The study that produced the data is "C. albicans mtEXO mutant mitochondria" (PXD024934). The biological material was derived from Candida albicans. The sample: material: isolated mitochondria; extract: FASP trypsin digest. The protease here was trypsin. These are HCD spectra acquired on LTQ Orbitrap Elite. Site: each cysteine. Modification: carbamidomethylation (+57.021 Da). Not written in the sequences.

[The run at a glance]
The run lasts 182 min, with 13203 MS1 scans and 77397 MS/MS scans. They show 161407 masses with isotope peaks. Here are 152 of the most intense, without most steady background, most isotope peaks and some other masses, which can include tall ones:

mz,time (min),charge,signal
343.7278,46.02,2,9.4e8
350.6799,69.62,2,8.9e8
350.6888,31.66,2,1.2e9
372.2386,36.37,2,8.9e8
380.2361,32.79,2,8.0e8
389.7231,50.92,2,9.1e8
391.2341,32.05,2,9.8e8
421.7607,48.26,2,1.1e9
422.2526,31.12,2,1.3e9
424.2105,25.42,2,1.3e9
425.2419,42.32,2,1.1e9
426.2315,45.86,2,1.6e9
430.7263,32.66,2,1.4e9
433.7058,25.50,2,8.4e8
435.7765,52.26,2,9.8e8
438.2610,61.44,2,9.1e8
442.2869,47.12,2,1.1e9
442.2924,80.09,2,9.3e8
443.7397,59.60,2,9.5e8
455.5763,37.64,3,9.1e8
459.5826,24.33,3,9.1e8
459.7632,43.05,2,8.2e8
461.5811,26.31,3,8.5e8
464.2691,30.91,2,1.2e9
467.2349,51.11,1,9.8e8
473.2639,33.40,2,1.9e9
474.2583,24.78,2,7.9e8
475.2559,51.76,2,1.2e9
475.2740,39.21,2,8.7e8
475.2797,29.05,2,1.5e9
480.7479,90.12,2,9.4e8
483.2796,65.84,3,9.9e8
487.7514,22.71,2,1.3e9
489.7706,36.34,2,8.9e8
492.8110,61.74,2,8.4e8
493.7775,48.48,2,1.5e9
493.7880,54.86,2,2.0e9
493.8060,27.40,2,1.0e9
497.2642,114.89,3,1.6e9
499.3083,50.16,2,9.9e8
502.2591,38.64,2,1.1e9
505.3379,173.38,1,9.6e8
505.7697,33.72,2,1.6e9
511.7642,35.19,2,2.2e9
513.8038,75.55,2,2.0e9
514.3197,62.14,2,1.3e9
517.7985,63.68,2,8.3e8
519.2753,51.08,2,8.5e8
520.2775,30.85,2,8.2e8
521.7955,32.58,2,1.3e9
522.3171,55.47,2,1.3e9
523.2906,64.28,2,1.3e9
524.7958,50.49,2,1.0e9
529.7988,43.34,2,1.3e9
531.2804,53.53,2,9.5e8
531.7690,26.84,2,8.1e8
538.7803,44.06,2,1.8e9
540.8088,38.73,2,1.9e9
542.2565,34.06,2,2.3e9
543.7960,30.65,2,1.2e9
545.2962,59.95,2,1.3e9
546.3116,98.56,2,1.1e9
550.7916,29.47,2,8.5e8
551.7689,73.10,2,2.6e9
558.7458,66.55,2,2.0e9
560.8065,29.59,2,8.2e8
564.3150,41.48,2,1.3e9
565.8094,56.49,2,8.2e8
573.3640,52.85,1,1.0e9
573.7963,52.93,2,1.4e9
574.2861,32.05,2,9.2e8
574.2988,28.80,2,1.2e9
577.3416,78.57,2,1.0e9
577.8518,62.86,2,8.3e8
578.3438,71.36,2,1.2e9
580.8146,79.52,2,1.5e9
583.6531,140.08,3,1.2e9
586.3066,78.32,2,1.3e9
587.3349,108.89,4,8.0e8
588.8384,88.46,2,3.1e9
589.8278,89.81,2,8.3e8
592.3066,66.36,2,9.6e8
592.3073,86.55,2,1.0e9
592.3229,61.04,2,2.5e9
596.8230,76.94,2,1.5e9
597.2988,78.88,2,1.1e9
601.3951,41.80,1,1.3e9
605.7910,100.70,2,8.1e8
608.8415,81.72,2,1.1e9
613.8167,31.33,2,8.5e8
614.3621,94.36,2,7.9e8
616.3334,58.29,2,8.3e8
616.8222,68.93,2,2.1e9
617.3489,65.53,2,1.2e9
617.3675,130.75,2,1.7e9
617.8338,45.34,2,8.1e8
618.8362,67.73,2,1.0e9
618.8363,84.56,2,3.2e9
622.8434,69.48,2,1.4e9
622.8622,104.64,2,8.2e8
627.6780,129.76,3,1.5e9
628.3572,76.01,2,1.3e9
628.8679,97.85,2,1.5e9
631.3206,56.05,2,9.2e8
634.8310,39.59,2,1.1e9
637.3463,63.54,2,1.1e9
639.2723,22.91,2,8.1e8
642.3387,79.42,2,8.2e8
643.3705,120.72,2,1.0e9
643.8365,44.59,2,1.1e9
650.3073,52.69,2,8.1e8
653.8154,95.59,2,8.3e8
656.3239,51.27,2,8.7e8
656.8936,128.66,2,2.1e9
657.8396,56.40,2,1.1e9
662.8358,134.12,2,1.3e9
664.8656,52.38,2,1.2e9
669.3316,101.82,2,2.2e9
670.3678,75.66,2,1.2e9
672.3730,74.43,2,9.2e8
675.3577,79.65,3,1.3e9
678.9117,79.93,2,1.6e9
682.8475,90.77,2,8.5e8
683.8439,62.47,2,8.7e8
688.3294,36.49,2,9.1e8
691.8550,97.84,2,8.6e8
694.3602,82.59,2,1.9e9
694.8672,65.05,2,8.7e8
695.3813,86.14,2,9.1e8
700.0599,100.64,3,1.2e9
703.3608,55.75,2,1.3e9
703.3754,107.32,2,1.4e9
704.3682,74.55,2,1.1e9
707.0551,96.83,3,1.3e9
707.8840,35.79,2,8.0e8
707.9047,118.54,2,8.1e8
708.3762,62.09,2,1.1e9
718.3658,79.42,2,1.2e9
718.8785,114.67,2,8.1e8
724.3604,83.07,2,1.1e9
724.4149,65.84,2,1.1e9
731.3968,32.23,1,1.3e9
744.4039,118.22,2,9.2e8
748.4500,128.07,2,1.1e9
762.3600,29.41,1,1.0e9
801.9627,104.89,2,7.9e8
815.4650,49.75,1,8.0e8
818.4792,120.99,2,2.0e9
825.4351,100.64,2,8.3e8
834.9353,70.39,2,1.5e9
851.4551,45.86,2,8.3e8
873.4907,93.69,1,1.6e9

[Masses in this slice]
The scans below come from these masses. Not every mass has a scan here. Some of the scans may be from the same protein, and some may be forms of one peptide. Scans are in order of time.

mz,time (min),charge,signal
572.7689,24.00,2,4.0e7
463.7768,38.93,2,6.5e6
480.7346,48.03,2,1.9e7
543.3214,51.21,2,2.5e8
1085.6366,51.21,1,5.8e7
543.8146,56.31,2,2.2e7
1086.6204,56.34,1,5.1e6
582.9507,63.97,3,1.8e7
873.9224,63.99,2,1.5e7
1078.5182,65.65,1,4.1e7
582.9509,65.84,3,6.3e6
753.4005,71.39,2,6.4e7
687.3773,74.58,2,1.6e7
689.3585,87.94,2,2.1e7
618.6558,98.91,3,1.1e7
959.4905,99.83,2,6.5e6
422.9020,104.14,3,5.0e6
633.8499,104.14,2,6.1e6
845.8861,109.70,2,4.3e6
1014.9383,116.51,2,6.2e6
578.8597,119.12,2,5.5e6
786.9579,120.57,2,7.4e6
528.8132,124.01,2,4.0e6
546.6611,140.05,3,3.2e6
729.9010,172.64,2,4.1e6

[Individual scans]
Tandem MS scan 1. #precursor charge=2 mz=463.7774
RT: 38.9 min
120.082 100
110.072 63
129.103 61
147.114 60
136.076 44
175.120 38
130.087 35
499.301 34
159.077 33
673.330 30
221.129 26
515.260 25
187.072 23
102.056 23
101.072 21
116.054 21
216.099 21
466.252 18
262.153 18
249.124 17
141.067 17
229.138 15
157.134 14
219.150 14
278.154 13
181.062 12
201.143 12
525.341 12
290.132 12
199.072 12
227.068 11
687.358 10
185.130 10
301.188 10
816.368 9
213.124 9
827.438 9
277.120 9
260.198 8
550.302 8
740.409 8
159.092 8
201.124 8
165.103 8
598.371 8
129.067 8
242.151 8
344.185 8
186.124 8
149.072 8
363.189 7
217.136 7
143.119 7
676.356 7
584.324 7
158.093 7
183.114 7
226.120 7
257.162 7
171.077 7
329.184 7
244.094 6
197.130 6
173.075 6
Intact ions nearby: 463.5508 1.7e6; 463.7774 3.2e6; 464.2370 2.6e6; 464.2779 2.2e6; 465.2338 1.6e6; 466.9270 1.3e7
Peak identities: [(101.072, "imm. Q"), (141.067, "b2-H2O"), (158.093, "y1-NH3"), (159.077, "b2"), (175.120, "y1"), (216.099, "b3"), (301.188, "a4"), (329.184, "b4"), (499.301, "y4"), (598.371, "y5")]
Sequence: TGGLVPVQR
Probability correct: 90%
Protein: Actin cytoskeleton-regulatory complex protein SLA1 (SLA1, Q5ALV2)

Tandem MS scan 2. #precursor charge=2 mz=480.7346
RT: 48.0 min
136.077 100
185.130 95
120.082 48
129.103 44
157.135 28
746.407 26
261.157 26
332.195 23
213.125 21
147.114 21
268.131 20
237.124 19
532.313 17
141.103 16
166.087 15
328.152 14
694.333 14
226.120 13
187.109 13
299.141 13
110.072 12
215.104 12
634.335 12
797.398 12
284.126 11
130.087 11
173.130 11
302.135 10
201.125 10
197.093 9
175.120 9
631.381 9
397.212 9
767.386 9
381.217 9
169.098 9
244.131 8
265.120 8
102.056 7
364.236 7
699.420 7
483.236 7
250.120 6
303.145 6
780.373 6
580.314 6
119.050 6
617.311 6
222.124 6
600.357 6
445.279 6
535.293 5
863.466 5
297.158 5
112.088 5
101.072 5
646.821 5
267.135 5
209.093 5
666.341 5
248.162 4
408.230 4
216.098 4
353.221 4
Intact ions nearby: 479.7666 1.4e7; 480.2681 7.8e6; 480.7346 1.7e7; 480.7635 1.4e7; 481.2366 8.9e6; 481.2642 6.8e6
Peak identities: [(112.088, "imm. R-NH3"), (120.082, "imm. F"), (136.077, "imm. Y"), (166.087, "y1"), (267.135, "y2"), (299.141, "a2"), (483.236, "b3"), (617.311, "y5-NH3"), (634.335, "y5"), (666.341, "a5"), (694.333, "b5"), (780.373, "y6-NH3"), (797.398, "y6")]
Sequence: YYRPNTF
Probability correct: 65%
Protein: Uncharacterized protein (CAALFM_CR06930WA, A0A1D8PTB7), if the peptide is right

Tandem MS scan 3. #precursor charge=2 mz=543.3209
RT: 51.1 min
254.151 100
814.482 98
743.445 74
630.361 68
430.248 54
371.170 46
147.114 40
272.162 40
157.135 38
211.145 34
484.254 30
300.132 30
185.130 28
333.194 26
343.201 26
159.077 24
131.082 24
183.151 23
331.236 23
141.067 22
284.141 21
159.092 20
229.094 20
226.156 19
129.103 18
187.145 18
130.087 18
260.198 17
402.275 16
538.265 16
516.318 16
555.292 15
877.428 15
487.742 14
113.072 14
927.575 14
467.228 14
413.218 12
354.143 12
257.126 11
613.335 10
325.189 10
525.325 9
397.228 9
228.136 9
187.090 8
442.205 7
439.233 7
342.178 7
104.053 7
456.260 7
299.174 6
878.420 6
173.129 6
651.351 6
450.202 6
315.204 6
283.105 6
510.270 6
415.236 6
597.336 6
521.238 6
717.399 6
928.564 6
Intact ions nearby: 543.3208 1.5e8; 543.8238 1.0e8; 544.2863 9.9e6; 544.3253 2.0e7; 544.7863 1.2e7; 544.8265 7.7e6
Peak identities: [(129.103, "y1-H2O"), (130.087, "y1-NH3"), (131.082, "a2"), (141.067, "b2-H2O"), (147.114, "y1"), (157.135, "internal-IA-CO"), (159.077, "b2"), (185.130, "internal-IA"), (228.136, "internal-IN"), (229.094, "internal-NN"), (254.151, "b3-H2O"), (257.126, "internal-NAA"), (260.198, "y2"), (272.162, "b3"), (299.174, "internal-AIN"), (300.132, "internal-NNA"), (315.204, "a4"), (325.189, "b4-H2O"), (331.236, "y3"), (342.178, "internal-INN"), (343.201, "b4"), (371.170, "internal-NNAA"), (402.275, "y4"), (413.218, "internal-AINN"), (516.318, "y5"), (613.335, "y6-NH3"), (630.361, "y6"), (743.445, "y7"), (814.482, "y8"), (927.575, "y9")]
Sequence: GTIAINNAAIK
Probability correct: 99%
Protein: Peroxisomal hydratase-dehydrogenase-epimerase (FOX2, A0A1D8PJ13)

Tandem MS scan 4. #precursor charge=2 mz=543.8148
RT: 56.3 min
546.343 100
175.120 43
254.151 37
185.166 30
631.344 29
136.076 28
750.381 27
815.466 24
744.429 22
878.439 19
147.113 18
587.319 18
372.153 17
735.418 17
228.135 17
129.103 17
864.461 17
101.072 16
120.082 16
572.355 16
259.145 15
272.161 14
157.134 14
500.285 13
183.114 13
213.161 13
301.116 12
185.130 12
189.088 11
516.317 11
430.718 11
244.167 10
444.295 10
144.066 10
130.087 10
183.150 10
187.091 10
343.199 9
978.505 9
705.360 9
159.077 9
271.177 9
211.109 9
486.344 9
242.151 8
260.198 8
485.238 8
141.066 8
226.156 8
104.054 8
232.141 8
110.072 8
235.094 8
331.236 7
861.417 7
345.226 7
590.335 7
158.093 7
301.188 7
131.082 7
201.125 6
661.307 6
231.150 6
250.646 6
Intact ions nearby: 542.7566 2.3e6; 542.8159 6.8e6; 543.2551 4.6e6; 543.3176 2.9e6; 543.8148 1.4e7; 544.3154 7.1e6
Compared with scan 3, this peptide measures about 0.99 Da heavier. Shared peaks include scan 3's b2, b3, b4, y1, y2, y3 and y5. Shifted by that mass: scan 3's y6 to 631.344, y7 to 744.429, y8 to 815.466.
Peak identities: [(129.103, "y1-H2O"), (130.087, "y1-NH3"), (131.082, "a2"), (141.066, "b2-H2O"), (147.113, "y1"), (159.077, "b2"), (244.167, "a3"), (254.151, "b3-H2O"), (260.198, "y2"), (272.161, "b3"), (301.116, "internal-N(deam)NA"), (331.236, "y3"), (343.199, "b4"), (372.153, "internal-N(deam)NAA"), (516.317, "y5"), (631.344, "y6"), (744.429, "y7"), (815.466, "y8")]
Sequence: GTIAIN(deam)NAAIK
Probability correct: 95%
Protein: Peroxisomal hydratase-dehydrogenase-epimerase (FOX2, A0A1D8PJ13)

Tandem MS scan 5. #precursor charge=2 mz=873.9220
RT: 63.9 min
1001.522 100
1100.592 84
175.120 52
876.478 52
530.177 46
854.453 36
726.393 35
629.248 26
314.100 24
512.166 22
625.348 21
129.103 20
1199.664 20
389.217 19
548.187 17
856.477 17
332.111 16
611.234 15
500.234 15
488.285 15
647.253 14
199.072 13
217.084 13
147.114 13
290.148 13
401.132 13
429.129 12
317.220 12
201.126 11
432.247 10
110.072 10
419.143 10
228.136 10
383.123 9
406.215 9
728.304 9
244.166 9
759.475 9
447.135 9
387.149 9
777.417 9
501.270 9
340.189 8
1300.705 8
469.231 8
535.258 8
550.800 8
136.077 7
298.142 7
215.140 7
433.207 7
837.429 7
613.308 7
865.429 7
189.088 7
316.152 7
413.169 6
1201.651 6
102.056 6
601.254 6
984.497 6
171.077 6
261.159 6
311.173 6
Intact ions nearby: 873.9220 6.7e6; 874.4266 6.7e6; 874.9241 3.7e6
Peak identities: [(102.056, "a1"), (110.072, "imm. H"), (175.120, "y1"), (189.088, "a2"), (199.072, "b2-H2O"), (201.126, "internal-TV"), (217.084, "b2"), (290.148, "y2"), (298.142, "internal-DTV-H2O"), (314.100, "b3-H2O"), (316.152, "internal-DTV"), (332.111, "b3"), (389.217, "y3"), (419.143, "a4"), (429.129, "b4-H2O"), (447.135, "b4"), (488.285, "y4"), (501.270, "y8 2+"), (530.177, "b5-H2O"), (548.187, "b5"), (550.800, "y9 2+"), (625.348, "y5"), (629.248, "b6-H2O"), (647.253, "b6"), (726.393, "y6"), (837.429, "y7-NH3"), (854.453, "y7"), (984.497, "y8-NH3"), (1001.522, "y8"), (1100.592, "y9"), (1199.664, "y10"), (1300.705, "y11")]
Sequence: ESDDTVVFQTHVVDR
Probability correct: 99%
Protein: Peroxisomal hydratase-dehydrogenase-epimerase (FOX2, A0A1D8PJ13)

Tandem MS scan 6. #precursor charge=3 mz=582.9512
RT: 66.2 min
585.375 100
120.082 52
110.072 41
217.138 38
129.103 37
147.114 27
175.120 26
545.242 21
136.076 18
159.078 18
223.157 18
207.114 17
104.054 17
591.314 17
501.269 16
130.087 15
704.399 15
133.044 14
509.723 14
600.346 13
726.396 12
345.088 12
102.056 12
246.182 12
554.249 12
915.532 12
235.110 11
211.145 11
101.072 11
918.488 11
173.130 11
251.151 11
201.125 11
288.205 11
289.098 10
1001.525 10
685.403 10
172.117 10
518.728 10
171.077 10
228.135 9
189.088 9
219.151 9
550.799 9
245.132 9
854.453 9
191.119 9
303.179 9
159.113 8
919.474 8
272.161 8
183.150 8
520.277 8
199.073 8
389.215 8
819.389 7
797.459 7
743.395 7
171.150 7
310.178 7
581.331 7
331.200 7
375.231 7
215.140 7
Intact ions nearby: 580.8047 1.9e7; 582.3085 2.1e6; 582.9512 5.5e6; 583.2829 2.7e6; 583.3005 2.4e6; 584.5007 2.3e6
Same neutral mass as scan 5, in a different charge state, but 2 min later. The peaks in common include scan 5's y1, y3, y6, y7, y8, y8 2+ and y9 2+.
Peak identities: [(101.072, "imm. Q"), (102.056, "a1"), (110.072, "imm. H"), (120.082, "imm. F"), (175.120, "y1"), (189.088, "a2"), (199.073, "b2-H2O"), (389.215, "y3"), (501.269, "y8 2+"), (550.799, "y9 2+"), (726.396, "y6"), (854.453, "y7"), (1001.525, "y8")]
Sequence: ESDDTVVFQTHVVDR
Probability correct: 90%
Protein: Peroxisomal hydratase-dehydrogenase-epimerase (FOX2, A0A1D8PJ13)

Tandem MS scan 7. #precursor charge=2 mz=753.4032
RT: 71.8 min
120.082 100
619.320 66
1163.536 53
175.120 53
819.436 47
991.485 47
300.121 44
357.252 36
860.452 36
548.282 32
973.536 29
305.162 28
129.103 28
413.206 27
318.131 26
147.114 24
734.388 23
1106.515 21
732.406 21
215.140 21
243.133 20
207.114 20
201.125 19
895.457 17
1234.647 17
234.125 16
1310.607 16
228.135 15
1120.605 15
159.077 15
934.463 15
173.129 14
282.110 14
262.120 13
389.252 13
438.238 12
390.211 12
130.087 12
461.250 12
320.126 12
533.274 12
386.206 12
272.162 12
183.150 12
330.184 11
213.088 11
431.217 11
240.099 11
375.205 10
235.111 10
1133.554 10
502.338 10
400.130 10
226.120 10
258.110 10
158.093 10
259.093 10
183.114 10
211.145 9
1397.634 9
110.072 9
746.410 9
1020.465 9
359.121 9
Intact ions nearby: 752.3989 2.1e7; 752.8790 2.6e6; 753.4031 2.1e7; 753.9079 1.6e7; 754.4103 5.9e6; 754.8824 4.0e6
Peak identities: [(120.082, "imm. F"), (129.103, "y1-H2O"), (130.087, "y1-NH3"), (147.114, "y1"), (159.077, "b2"), (272.162, "b3"), (359.121, "internal-NED"), (375.205, "internal-INF"), (386.206, "b4"), (389.252, "y3"), (502.338, "y4"), (533.274, "b5"), (746.410, "y6"), (860.452, "y7"), (973.536, "y8"), (1120.605, "y9"), (1234.647, "y10")]
Sequence: TGINFINEDLNKK
Probability correct: 99%
Protein: Uncharacterized protein (CAALFM_CR06930WA, A0A1D8PTB7)

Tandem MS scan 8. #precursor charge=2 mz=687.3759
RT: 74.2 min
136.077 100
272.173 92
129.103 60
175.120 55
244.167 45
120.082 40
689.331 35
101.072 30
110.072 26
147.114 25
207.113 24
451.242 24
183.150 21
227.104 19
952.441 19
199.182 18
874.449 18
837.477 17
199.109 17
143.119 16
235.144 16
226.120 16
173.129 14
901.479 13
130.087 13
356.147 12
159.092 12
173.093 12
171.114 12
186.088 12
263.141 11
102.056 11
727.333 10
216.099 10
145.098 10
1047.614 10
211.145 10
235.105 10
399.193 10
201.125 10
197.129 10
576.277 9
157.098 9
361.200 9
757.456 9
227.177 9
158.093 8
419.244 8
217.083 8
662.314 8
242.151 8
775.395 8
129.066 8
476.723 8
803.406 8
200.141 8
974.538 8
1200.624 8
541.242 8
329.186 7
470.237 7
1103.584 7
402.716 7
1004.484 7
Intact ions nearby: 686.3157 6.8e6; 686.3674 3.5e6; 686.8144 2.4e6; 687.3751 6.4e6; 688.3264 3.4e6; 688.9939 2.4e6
Peak identities: [(101.072, "imm. Q"), (120.082, "imm. F"), (129.103, "y1-H2O"), (130.087, "y1-NH3"), (147.114, "y1"), (244.167, "y2"), (757.456, "y7")]
Sequence: FGNQAVVISVDPK
Probability correct: 30%
Could also be: VYPLPHM(ox)FVVR (10%)
Protein: Imidazole glycerol phosphate synthase hisHF (HIS7, A0A1D8PRE9), if the peptide is right

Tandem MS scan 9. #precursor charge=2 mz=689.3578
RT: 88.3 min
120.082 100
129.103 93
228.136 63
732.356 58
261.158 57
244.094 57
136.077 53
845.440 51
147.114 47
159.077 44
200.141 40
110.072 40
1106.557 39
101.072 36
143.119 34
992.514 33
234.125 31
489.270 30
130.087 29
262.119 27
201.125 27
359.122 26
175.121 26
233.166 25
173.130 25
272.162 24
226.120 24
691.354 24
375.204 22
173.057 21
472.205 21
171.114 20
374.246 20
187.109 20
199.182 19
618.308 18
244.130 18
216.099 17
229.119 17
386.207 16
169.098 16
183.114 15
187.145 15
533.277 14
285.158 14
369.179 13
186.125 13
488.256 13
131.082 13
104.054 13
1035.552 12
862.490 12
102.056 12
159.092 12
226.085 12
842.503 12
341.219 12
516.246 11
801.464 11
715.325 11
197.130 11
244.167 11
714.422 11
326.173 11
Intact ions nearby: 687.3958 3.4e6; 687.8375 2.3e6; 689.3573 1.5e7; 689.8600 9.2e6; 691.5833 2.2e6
Relative to scan 7, the neutral mass is about 128.09 Da lighter. Shared peaks include scan 7's b2, b3, b4, b5 and y1. Shifted by that mass: that scan's y3 to 261.158 (y2 here), y4 to 374.246 (y3 here), y6 to 618.308 (y5 here), y7 to 732.356 (y6 here), y8 to 845.440 (y7 here).
Peak identities: [(102.056, "imm. E"), (120.082, "imm. F"), (129.103, "y1-H2O"), (130.087, "y1-NH3"), (131.082, "a2"), (147.114, "y1"), (159.077, "b2"), (244.130, "y2-NH3"), (244.167, "a3"), (261.158, "y2"), (272.162, "b3"), (285.158, "internal-GIN"), (359.122, "internal-NED"), (369.179, "b4-NH3"), (374.246, "y3"), (375.204, "internal-INF"), (386.207, "b4"), (472.205, "internal-INED"), (489.270, "y4"), (516.246, "b5-NH3"), (533.277, "b5"), (618.308, "y5"), (715.325, "y6-NH3"), (732.356, "y6"), (845.440, "y7"), (992.514, "y8"), (1106.557, "y9")]
Sequence: TGINFINEDLNK
Probability correct: 99%
Protein: Uncharacterized protein (CAALFM_CR06930WA, A0A1D8PTB7)

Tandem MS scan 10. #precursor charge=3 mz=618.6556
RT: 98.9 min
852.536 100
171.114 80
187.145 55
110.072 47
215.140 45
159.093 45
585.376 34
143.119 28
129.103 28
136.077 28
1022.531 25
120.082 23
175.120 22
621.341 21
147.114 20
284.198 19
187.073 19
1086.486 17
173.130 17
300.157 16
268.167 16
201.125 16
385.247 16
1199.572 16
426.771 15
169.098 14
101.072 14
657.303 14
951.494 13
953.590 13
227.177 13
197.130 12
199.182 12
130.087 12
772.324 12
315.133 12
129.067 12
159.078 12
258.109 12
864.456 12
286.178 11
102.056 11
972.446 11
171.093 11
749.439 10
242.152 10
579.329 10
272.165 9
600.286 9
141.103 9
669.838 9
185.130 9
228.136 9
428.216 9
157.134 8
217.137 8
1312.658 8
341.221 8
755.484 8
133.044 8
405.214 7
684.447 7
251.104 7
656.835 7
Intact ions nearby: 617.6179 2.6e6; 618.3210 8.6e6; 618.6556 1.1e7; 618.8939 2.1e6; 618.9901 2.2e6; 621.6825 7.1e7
Peak identities: [(102.056, "imm. E"), (110.072, "imm. H"), (129.103, "y1-H2O"), (130.087, "y1-NH3"), (143.119, "a2"), (147.114, "y1"), (171.114, "b2"), (242.152, "b3"), (258.109, "internal-AGE"), (300.157, "internal-GEI"), (315.133, "internal-GAGE"), (341.221, "internal-LLN"), (405.214, "y4"), (428.216, "b5"), (600.286, "y11 2+"), (656.835, "y12 2+"), (657.303, "y6"), (772.324, "y7"), (972.446, "y9"), (1086.486, "y10"), (1199.572, "y11"), (1312.658, "y12")]
Sequence: LGAGEILLNSIDHDGSNK at M+1
Probability correct: 99%
Protein: Imidazole glycerol phosphate synthase hisHF (HIS7, A0A1D8PRE9)

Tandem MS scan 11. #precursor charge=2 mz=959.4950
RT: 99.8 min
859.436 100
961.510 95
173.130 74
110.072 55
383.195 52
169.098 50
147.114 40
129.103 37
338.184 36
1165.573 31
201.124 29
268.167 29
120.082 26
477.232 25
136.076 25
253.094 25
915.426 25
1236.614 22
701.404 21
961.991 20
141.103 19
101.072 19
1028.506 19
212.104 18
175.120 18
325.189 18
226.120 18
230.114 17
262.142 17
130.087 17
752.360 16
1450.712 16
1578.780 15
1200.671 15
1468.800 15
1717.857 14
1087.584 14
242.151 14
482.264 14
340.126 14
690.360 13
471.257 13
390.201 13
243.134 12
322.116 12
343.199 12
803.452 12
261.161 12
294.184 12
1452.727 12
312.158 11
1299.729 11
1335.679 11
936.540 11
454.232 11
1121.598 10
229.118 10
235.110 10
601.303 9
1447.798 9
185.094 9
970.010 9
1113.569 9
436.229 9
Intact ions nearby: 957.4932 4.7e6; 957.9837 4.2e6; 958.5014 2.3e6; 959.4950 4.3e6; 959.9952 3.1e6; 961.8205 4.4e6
Peak identities: [(101.072, "imm. Q"), (110.072, "imm. H"), (120.082, "imm. F"), (129.103, "y1-H2O"), (130.087, "y1-NH3"), (136.076, "imm. Y"), (141.103, "internal-PA-CO"), (147.114, "y1"), (169.098, "internal-PA"), (173.130, "a2"), (201.124, "b2"), (262.142, "y2"), (268.167, "internal-VPA"), (383.195, "internal-PAVD"), (390.201, "y4"), (477.232, "y5"), (482.264, "internal-PAVDV"), (752.360, "y7"), (859.436, "y16 2+"), (915.426, "y8"), (1028.506, "y9"), (1165.573, "y10"), (1236.614, "y11"), (1335.679, "y12"), (1450.712, "y13"), (1717.857, "y16")]
Sequence: TVPAVDVAHLYFQSGADK
Probability correct: 99%
Protein: Imidazole glycerol phosphate synthase hisHF (HIS7, A0A1D8PRE9)

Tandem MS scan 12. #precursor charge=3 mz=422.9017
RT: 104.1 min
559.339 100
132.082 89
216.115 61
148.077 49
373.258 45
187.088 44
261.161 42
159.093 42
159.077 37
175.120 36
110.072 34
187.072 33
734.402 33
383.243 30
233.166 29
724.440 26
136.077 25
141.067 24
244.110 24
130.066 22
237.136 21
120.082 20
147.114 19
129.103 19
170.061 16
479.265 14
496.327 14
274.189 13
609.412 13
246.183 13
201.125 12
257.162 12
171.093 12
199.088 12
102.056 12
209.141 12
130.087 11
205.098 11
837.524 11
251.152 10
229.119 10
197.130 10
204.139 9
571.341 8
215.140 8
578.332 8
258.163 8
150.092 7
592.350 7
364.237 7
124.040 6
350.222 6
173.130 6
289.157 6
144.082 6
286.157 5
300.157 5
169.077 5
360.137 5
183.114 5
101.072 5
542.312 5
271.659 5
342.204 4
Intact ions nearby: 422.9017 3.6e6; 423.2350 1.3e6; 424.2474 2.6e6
Peak identities: [(102.056, "imm. E"), (110.072, "imm. H"), (129.103, "y1-H2O"), (130.087, "y1-NH3"), (147.114, "y1"), (159.093, "imm. W"), (216.115, "a2"), (244.110, "b2"), (246.183, "y2"), (300.157, "internal-GEL"), (342.204, "internal-LDL"), (350.222, "internal-IHV"), (364.237, "internal-LIH"), (383.243, "y3"), (479.265, "internal-DLIH"), (496.327, "y4"), (609.412, "y5"), (724.440, "y6"), (837.524, "y7")]
Sequence: GWGELDLIHVK
Probability correct: 99%
Protein: Ribonuclease H (RNH1, Q5ABY8)

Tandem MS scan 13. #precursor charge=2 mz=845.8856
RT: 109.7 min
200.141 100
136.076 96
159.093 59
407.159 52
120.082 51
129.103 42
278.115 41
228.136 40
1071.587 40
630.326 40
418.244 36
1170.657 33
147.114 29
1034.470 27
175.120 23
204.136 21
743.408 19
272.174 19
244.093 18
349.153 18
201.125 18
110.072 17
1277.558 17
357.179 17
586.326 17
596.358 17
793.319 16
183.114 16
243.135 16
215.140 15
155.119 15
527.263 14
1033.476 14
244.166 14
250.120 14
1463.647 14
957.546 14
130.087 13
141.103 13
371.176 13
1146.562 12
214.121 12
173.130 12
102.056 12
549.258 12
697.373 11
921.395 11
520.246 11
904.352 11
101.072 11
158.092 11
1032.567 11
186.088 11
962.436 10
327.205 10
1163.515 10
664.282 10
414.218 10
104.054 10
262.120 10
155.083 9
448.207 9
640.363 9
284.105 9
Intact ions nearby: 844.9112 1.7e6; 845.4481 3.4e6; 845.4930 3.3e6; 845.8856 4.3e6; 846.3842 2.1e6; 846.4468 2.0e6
Peak identities: [(101.072, "imm. Q"), (102.056, "imm. E"), (129.103, "y1-H2O"), (130.087, "y1-NH3"), (147.114, "y1"), (159.093, "imm. W"), (200.141, "a2"), (204.136, "y2"), (228.136, "b2"), (357.179, "internal-NEL"), (414.218, "b3"), (448.207, "y4"), (549.258, "y5"), (664.282, "y6"), (793.319, "y7"), (904.352, "y8-NH3"), (1034.470, "y9"), (1163.515, "y10"), (1277.558, "y11"), (1463.647, "y12")]
Sequence: NIWNELQEDTEDGK
Probability correct: 99%
Protein: Ribonuclease H (RNH1, Q5ABY8)
Probably mixed in: YNEIVNLTLPDGSVR [z=2] - y1 175.120, b2 278.115, b3 407.159, y4 418.244, b4 520.246, y6 630.326, y7 743.408, y9 957.546, y10 1071.587, y11 1170.657

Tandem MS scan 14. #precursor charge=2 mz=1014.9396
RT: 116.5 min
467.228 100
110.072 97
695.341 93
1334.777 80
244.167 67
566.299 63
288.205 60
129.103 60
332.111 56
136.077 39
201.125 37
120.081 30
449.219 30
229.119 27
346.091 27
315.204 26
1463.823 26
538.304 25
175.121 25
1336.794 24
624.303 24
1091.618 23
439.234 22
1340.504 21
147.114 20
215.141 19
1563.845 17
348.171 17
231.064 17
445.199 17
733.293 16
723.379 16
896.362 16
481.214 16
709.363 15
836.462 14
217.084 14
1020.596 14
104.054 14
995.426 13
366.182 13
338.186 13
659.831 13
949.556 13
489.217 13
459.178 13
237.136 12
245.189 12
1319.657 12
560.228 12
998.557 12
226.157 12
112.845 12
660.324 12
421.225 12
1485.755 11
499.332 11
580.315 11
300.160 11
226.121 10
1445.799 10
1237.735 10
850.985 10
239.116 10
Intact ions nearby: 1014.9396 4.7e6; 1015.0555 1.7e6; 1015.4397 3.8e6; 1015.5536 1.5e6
Peak identities: [(104.054, "imm. M"), (136.077, "imm. Y"), (245.189, "y2"), (489.217, "b4"), (733.293, "b6"), (896.362, "b7"), (995.426, "b8"), (1340.504, "b11")]
Sequence: MNKDDEYVDDDITDDLI
Probability correct: 90%
Protein: Uncharacterized protein (CAALFM_CR06930WA, A0A1D8PTB7)
Probably mixed in: DLTHVEPPSNIDVILAAPK [z=2] - y1 147.114, b2 229.119, y2 244.167, y3 315.204, b4 467.228, y5 499.332, b5 566.299, b6 695.341, y12 1237.735, y13 1334.777, y14 1463.823

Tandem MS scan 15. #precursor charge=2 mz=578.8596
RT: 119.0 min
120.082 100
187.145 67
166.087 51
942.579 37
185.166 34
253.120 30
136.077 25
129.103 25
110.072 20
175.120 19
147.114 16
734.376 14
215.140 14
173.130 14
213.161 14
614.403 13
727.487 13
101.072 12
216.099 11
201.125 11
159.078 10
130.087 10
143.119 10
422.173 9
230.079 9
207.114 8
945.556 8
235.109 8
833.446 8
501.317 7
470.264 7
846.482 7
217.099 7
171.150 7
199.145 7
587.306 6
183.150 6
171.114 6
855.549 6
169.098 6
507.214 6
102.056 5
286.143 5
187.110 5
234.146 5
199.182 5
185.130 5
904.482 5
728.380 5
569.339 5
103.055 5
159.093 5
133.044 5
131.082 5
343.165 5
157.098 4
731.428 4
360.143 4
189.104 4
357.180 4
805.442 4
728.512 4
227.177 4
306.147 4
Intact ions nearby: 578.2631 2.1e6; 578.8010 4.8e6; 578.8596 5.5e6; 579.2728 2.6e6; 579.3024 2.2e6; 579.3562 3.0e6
Peak identities: [(101.072, "imm. Q"), (175.120, "y1"), (187.145, "a2"), (215.140, "b2"), (501.317, "y4"), (614.403, "y5"), (727.487, "y6"), (855.549, "y7"), (942.579, "y8")]
Sequence: TISQLLNVIR
Probability correct: 99%
Protein: Uncharacterized protein (CAALFM_CR06930WA, A0A1D8PTB7)
Probably mixed in: KVTEEFVASF [z=2] - y1 166.087, y2 253.120, b5 587.306, b6 734.376, b7 833.446, b8 904.482

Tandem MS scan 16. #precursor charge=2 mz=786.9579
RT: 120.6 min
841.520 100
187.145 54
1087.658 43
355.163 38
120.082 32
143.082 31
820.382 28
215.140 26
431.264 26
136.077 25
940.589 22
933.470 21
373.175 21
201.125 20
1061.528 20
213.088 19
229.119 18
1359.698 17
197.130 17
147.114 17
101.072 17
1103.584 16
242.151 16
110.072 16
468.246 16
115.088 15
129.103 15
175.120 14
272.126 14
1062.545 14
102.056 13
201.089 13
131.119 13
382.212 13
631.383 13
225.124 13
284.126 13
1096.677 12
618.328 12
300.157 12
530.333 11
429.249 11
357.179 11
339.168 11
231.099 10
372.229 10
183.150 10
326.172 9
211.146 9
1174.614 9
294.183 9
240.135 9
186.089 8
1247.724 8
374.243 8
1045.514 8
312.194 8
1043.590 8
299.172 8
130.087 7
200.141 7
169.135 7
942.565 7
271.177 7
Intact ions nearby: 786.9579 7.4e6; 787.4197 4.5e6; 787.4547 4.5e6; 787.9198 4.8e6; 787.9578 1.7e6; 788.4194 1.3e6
Peak identities: [(102.056, "imm. E"), (115.088, "a2"), (120.082, "imm. F"), (129.103, "y1-H2O"), (130.087, "y1-NH3"), (143.082, "b2"), (147.114, "y1"), (272.126, "b3"), (294.183, "internal-PLT-H2O"), (312.194, "internal-PLT"), (355.163, "b4-H2O"), (373.175, "b4"), (374.243, "y4"), (431.264, "y5"), (468.246, "b5-H2O"), (530.333, "y6"), (631.383, "y7"), (841.520, "y9"), (940.589, "y10"), (1043.590, "b10"), (1087.658, "y11")]
Sequence: AAETIFVPLTVGGGIK
Probability correct: 99%
Protein: Imidazole glycerol phosphate synthase hisHF (HIS7, A0A1D8PRE9)
Probably mixed in: TIGGALQISDNSELR [z=2] - y1 175.120, b2 215.140, y5 618.328, y7 820.382, y8 933.470, y9 1061.528, y10 1174.614, y13 1359.698

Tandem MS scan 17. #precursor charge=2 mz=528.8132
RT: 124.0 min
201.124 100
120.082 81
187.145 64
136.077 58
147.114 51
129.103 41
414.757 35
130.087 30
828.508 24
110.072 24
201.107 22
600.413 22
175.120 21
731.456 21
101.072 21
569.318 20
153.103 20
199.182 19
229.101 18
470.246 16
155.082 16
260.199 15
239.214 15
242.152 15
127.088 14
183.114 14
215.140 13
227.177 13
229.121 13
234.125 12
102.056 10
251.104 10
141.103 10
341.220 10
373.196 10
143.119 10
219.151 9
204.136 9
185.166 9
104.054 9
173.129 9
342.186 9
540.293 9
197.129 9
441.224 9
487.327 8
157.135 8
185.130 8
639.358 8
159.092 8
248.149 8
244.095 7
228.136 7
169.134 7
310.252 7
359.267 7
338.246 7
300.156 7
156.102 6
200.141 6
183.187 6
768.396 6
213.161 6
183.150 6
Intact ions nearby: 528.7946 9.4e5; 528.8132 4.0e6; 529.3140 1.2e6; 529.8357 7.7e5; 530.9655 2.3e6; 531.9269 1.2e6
Peak identities: [(101.072, "imm. Q"), (104.054, "imm. M"), (129.103, "y1-H2O"), (130.087, "y1-NH3"), (147.114, "y1"), (201.124, "a2"), (229.121, "b2"), (260.199, "y2"), (341.220, "internal-LQV"), (342.186, "internal-LPM"), (359.267, "y3"), (373.196, "internal-MLQ"), (414.757, "y7 2+"), (470.246, "internal-PMLQ"), (487.327, "y4"), (569.318, "internal-PMLQV"), (600.413, "y5"), (731.456, "y6"), (828.508, "y7")]
Sequence: DLPMLQVLK
Probability correct: 99%
Protein: Imidazole glycerol phosphate synthase hisHF (HIS7, A0A1D8PRE9)

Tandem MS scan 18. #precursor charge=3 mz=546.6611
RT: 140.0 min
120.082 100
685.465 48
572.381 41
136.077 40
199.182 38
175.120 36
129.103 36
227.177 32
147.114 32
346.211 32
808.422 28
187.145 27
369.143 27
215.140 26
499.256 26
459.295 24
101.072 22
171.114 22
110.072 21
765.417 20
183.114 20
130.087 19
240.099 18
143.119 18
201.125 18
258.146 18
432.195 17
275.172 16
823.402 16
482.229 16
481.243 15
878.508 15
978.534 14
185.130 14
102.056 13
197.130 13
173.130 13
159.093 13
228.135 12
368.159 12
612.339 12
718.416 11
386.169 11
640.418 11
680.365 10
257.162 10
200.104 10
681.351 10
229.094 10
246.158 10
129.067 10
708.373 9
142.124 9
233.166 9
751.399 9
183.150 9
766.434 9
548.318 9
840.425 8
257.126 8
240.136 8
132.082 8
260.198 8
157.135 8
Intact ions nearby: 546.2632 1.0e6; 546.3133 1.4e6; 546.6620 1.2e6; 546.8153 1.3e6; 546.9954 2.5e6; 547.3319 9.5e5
Peak identities: [(101.072, "a1"), (102.056, "imm. E"), (129.103, "y1-H2O"), (130.087, "y1-NH3"), (147.114, "y1"), (240.099, "b2-NH3"), (257.126, "b2"), (257.162, "y2-H2O"), (258.146, "y2-NH3"), (275.172, "y2"), (346.211, "y3"), (368.159, "b3-H2O"), (369.143, "b3-NH3"), (386.169, "b3"), (459.295, "y4"), (481.243, "b4-H2O"), (482.229, "b4-NH3"), (499.256, "b4"), (572.381, "y5"), (612.339, "b5"), (685.465, "y6"), (708.373, "b6-H2O"), (823.402, "b7-NH3"), (840.425, "b7")]
Sequence: QQEIINNLLLLAQK
Probability correct: 99%
Protein: Uncharacterized protein (CAALFM_CR06930WA, A0A1D8PTB7)

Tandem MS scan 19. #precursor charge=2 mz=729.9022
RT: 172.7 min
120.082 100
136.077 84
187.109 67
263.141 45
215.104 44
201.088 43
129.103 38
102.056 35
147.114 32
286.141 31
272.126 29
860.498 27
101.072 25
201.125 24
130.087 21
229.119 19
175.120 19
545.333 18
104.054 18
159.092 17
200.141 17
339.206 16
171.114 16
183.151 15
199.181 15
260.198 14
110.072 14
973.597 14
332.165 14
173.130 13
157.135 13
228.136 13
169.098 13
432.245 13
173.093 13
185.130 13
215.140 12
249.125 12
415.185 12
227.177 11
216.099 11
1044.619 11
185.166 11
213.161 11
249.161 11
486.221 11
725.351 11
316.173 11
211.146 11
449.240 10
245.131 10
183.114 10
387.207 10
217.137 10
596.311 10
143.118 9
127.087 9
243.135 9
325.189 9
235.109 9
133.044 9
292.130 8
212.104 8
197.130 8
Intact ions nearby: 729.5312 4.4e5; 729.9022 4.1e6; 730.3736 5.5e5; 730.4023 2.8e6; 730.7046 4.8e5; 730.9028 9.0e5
Peak identities: [(102.056, "imm. E"), (104.054, "imm. M"), (129.103, "y1-H2O"), (130.087, "y1-NH3"), (147.114, "y1"), (187.109, "a2"), (215.104, "b2"), (260.198, "y2"), (272.126, "internal-AEA"), (286.141, "b3"), (316.173, "internal-AIM"), (387.207, "internal-AIMA"), (415.185, "b4"), (432.245, "y4"), (486.221, "b5"), (545.333, "y5"), (860.498, "y8"), (1044.619, "y10")]
Sequence: DVAEAIMAILGDLK
Probability correct: 99%
Protein: Actin cytoskeleton-regulatory complex protein SLA1 (SLA1, Q5ALV2)

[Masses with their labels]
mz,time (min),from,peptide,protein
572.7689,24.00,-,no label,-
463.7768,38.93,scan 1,TGGLVPVQR,SLA1
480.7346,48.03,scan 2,YYRPNTF (uncertain),"Uncharacterized protein (A0A1D8PTB7), if the peptide is right"
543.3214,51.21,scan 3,GTIAINNAAIK,FOX2
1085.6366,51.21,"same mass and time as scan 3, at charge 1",GTIAINNAAIK,FOX2
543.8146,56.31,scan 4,GTIAIN(deam)NAAIK,FOX2
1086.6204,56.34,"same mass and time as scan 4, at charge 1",GTIAIN(deam)NAAIK,FOX2
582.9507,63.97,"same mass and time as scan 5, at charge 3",ESDDTVVFQTHVVDR,FOX2
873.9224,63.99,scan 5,ESDDTVVFQTHVVDR,FOX2
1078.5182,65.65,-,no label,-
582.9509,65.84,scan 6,ESDDTVVFQTHVVDR,FOX2
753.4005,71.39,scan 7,TGINFINEDLNKK,Uncharacterized protein (A0A1D8PTB7)
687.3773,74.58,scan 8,FGNQAVVISVDPK (only a guess),"HIS7, if the peptide is right"
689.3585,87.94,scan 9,TGINFINEDLNK,Uncharacterized protein (A0A1D8PTB7)
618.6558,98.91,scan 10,LGAGEILLNSIDHDGSNK at M+1,HIS7
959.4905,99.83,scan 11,TVPAVDVAHLYFQSGADK,HIS7
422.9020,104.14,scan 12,GWGELDLIHVK,RNH1
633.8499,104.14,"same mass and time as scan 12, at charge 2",GWGELDLIHVK,RNH1
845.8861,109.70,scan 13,NIWNELQEDTEDGK,RNH1
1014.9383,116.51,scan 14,MNKDDEYVDDDITDDLI,Uncharacterized protein (A0A1D8PTB7)
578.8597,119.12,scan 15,TISQLLNVIR,Uncharacterized protein (A0A1D8PTB7)
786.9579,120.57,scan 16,AAETIFVPLTVGGGIK,HIS7
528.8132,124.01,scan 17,DLPMLQVLK,HIS7
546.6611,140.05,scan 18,QQEIINNLLLLAQK,Uncharacterized protein (A0A1D8PTB7)
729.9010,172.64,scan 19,DVAEAIMAILGDLK,SLA1

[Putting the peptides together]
- Scans 1 and 19: 2 peptides of Actin cytoskeleton-regulatory complex protein SLA1 (SLA1, Q5ALV2). These scans cover residues 361-374 and 878-886 of its 1257 residues.
- Scans 3, 4, 5 and 6: 2 peptides of Peroxisomal hydratase-dehydrogenase-epimerase (FOX2, A0A1D8PJ13). These scans cover residues 873-898 of its 906 residues.
- Scans 7, 9, 14, 15 and 18: 5 peptides of Uncharacterized protein (CAALFM_CR06930WA, A0A1D8PTB7). These scans cover residues 31-44, 204-213, 235-247 and 305-321 of its 321 residues. Scan 2 may belong here too.
- Scans 10, 11, 16 and 17: 4 peptides of Imidazole glycerol phosphate synthase hisHF (HIS7, A0A1D8PRE9). These scans cover residues 373-381, 383-398, 408-425 and 531-548 of its 627 residues. Scan 8 may belong here too.
- Scans 12 and 13: 2 peptides of Ribonuclease H (RNH1, Q5ABY8). These scans cover residues 117-130 and 188-198 of its 233 residues.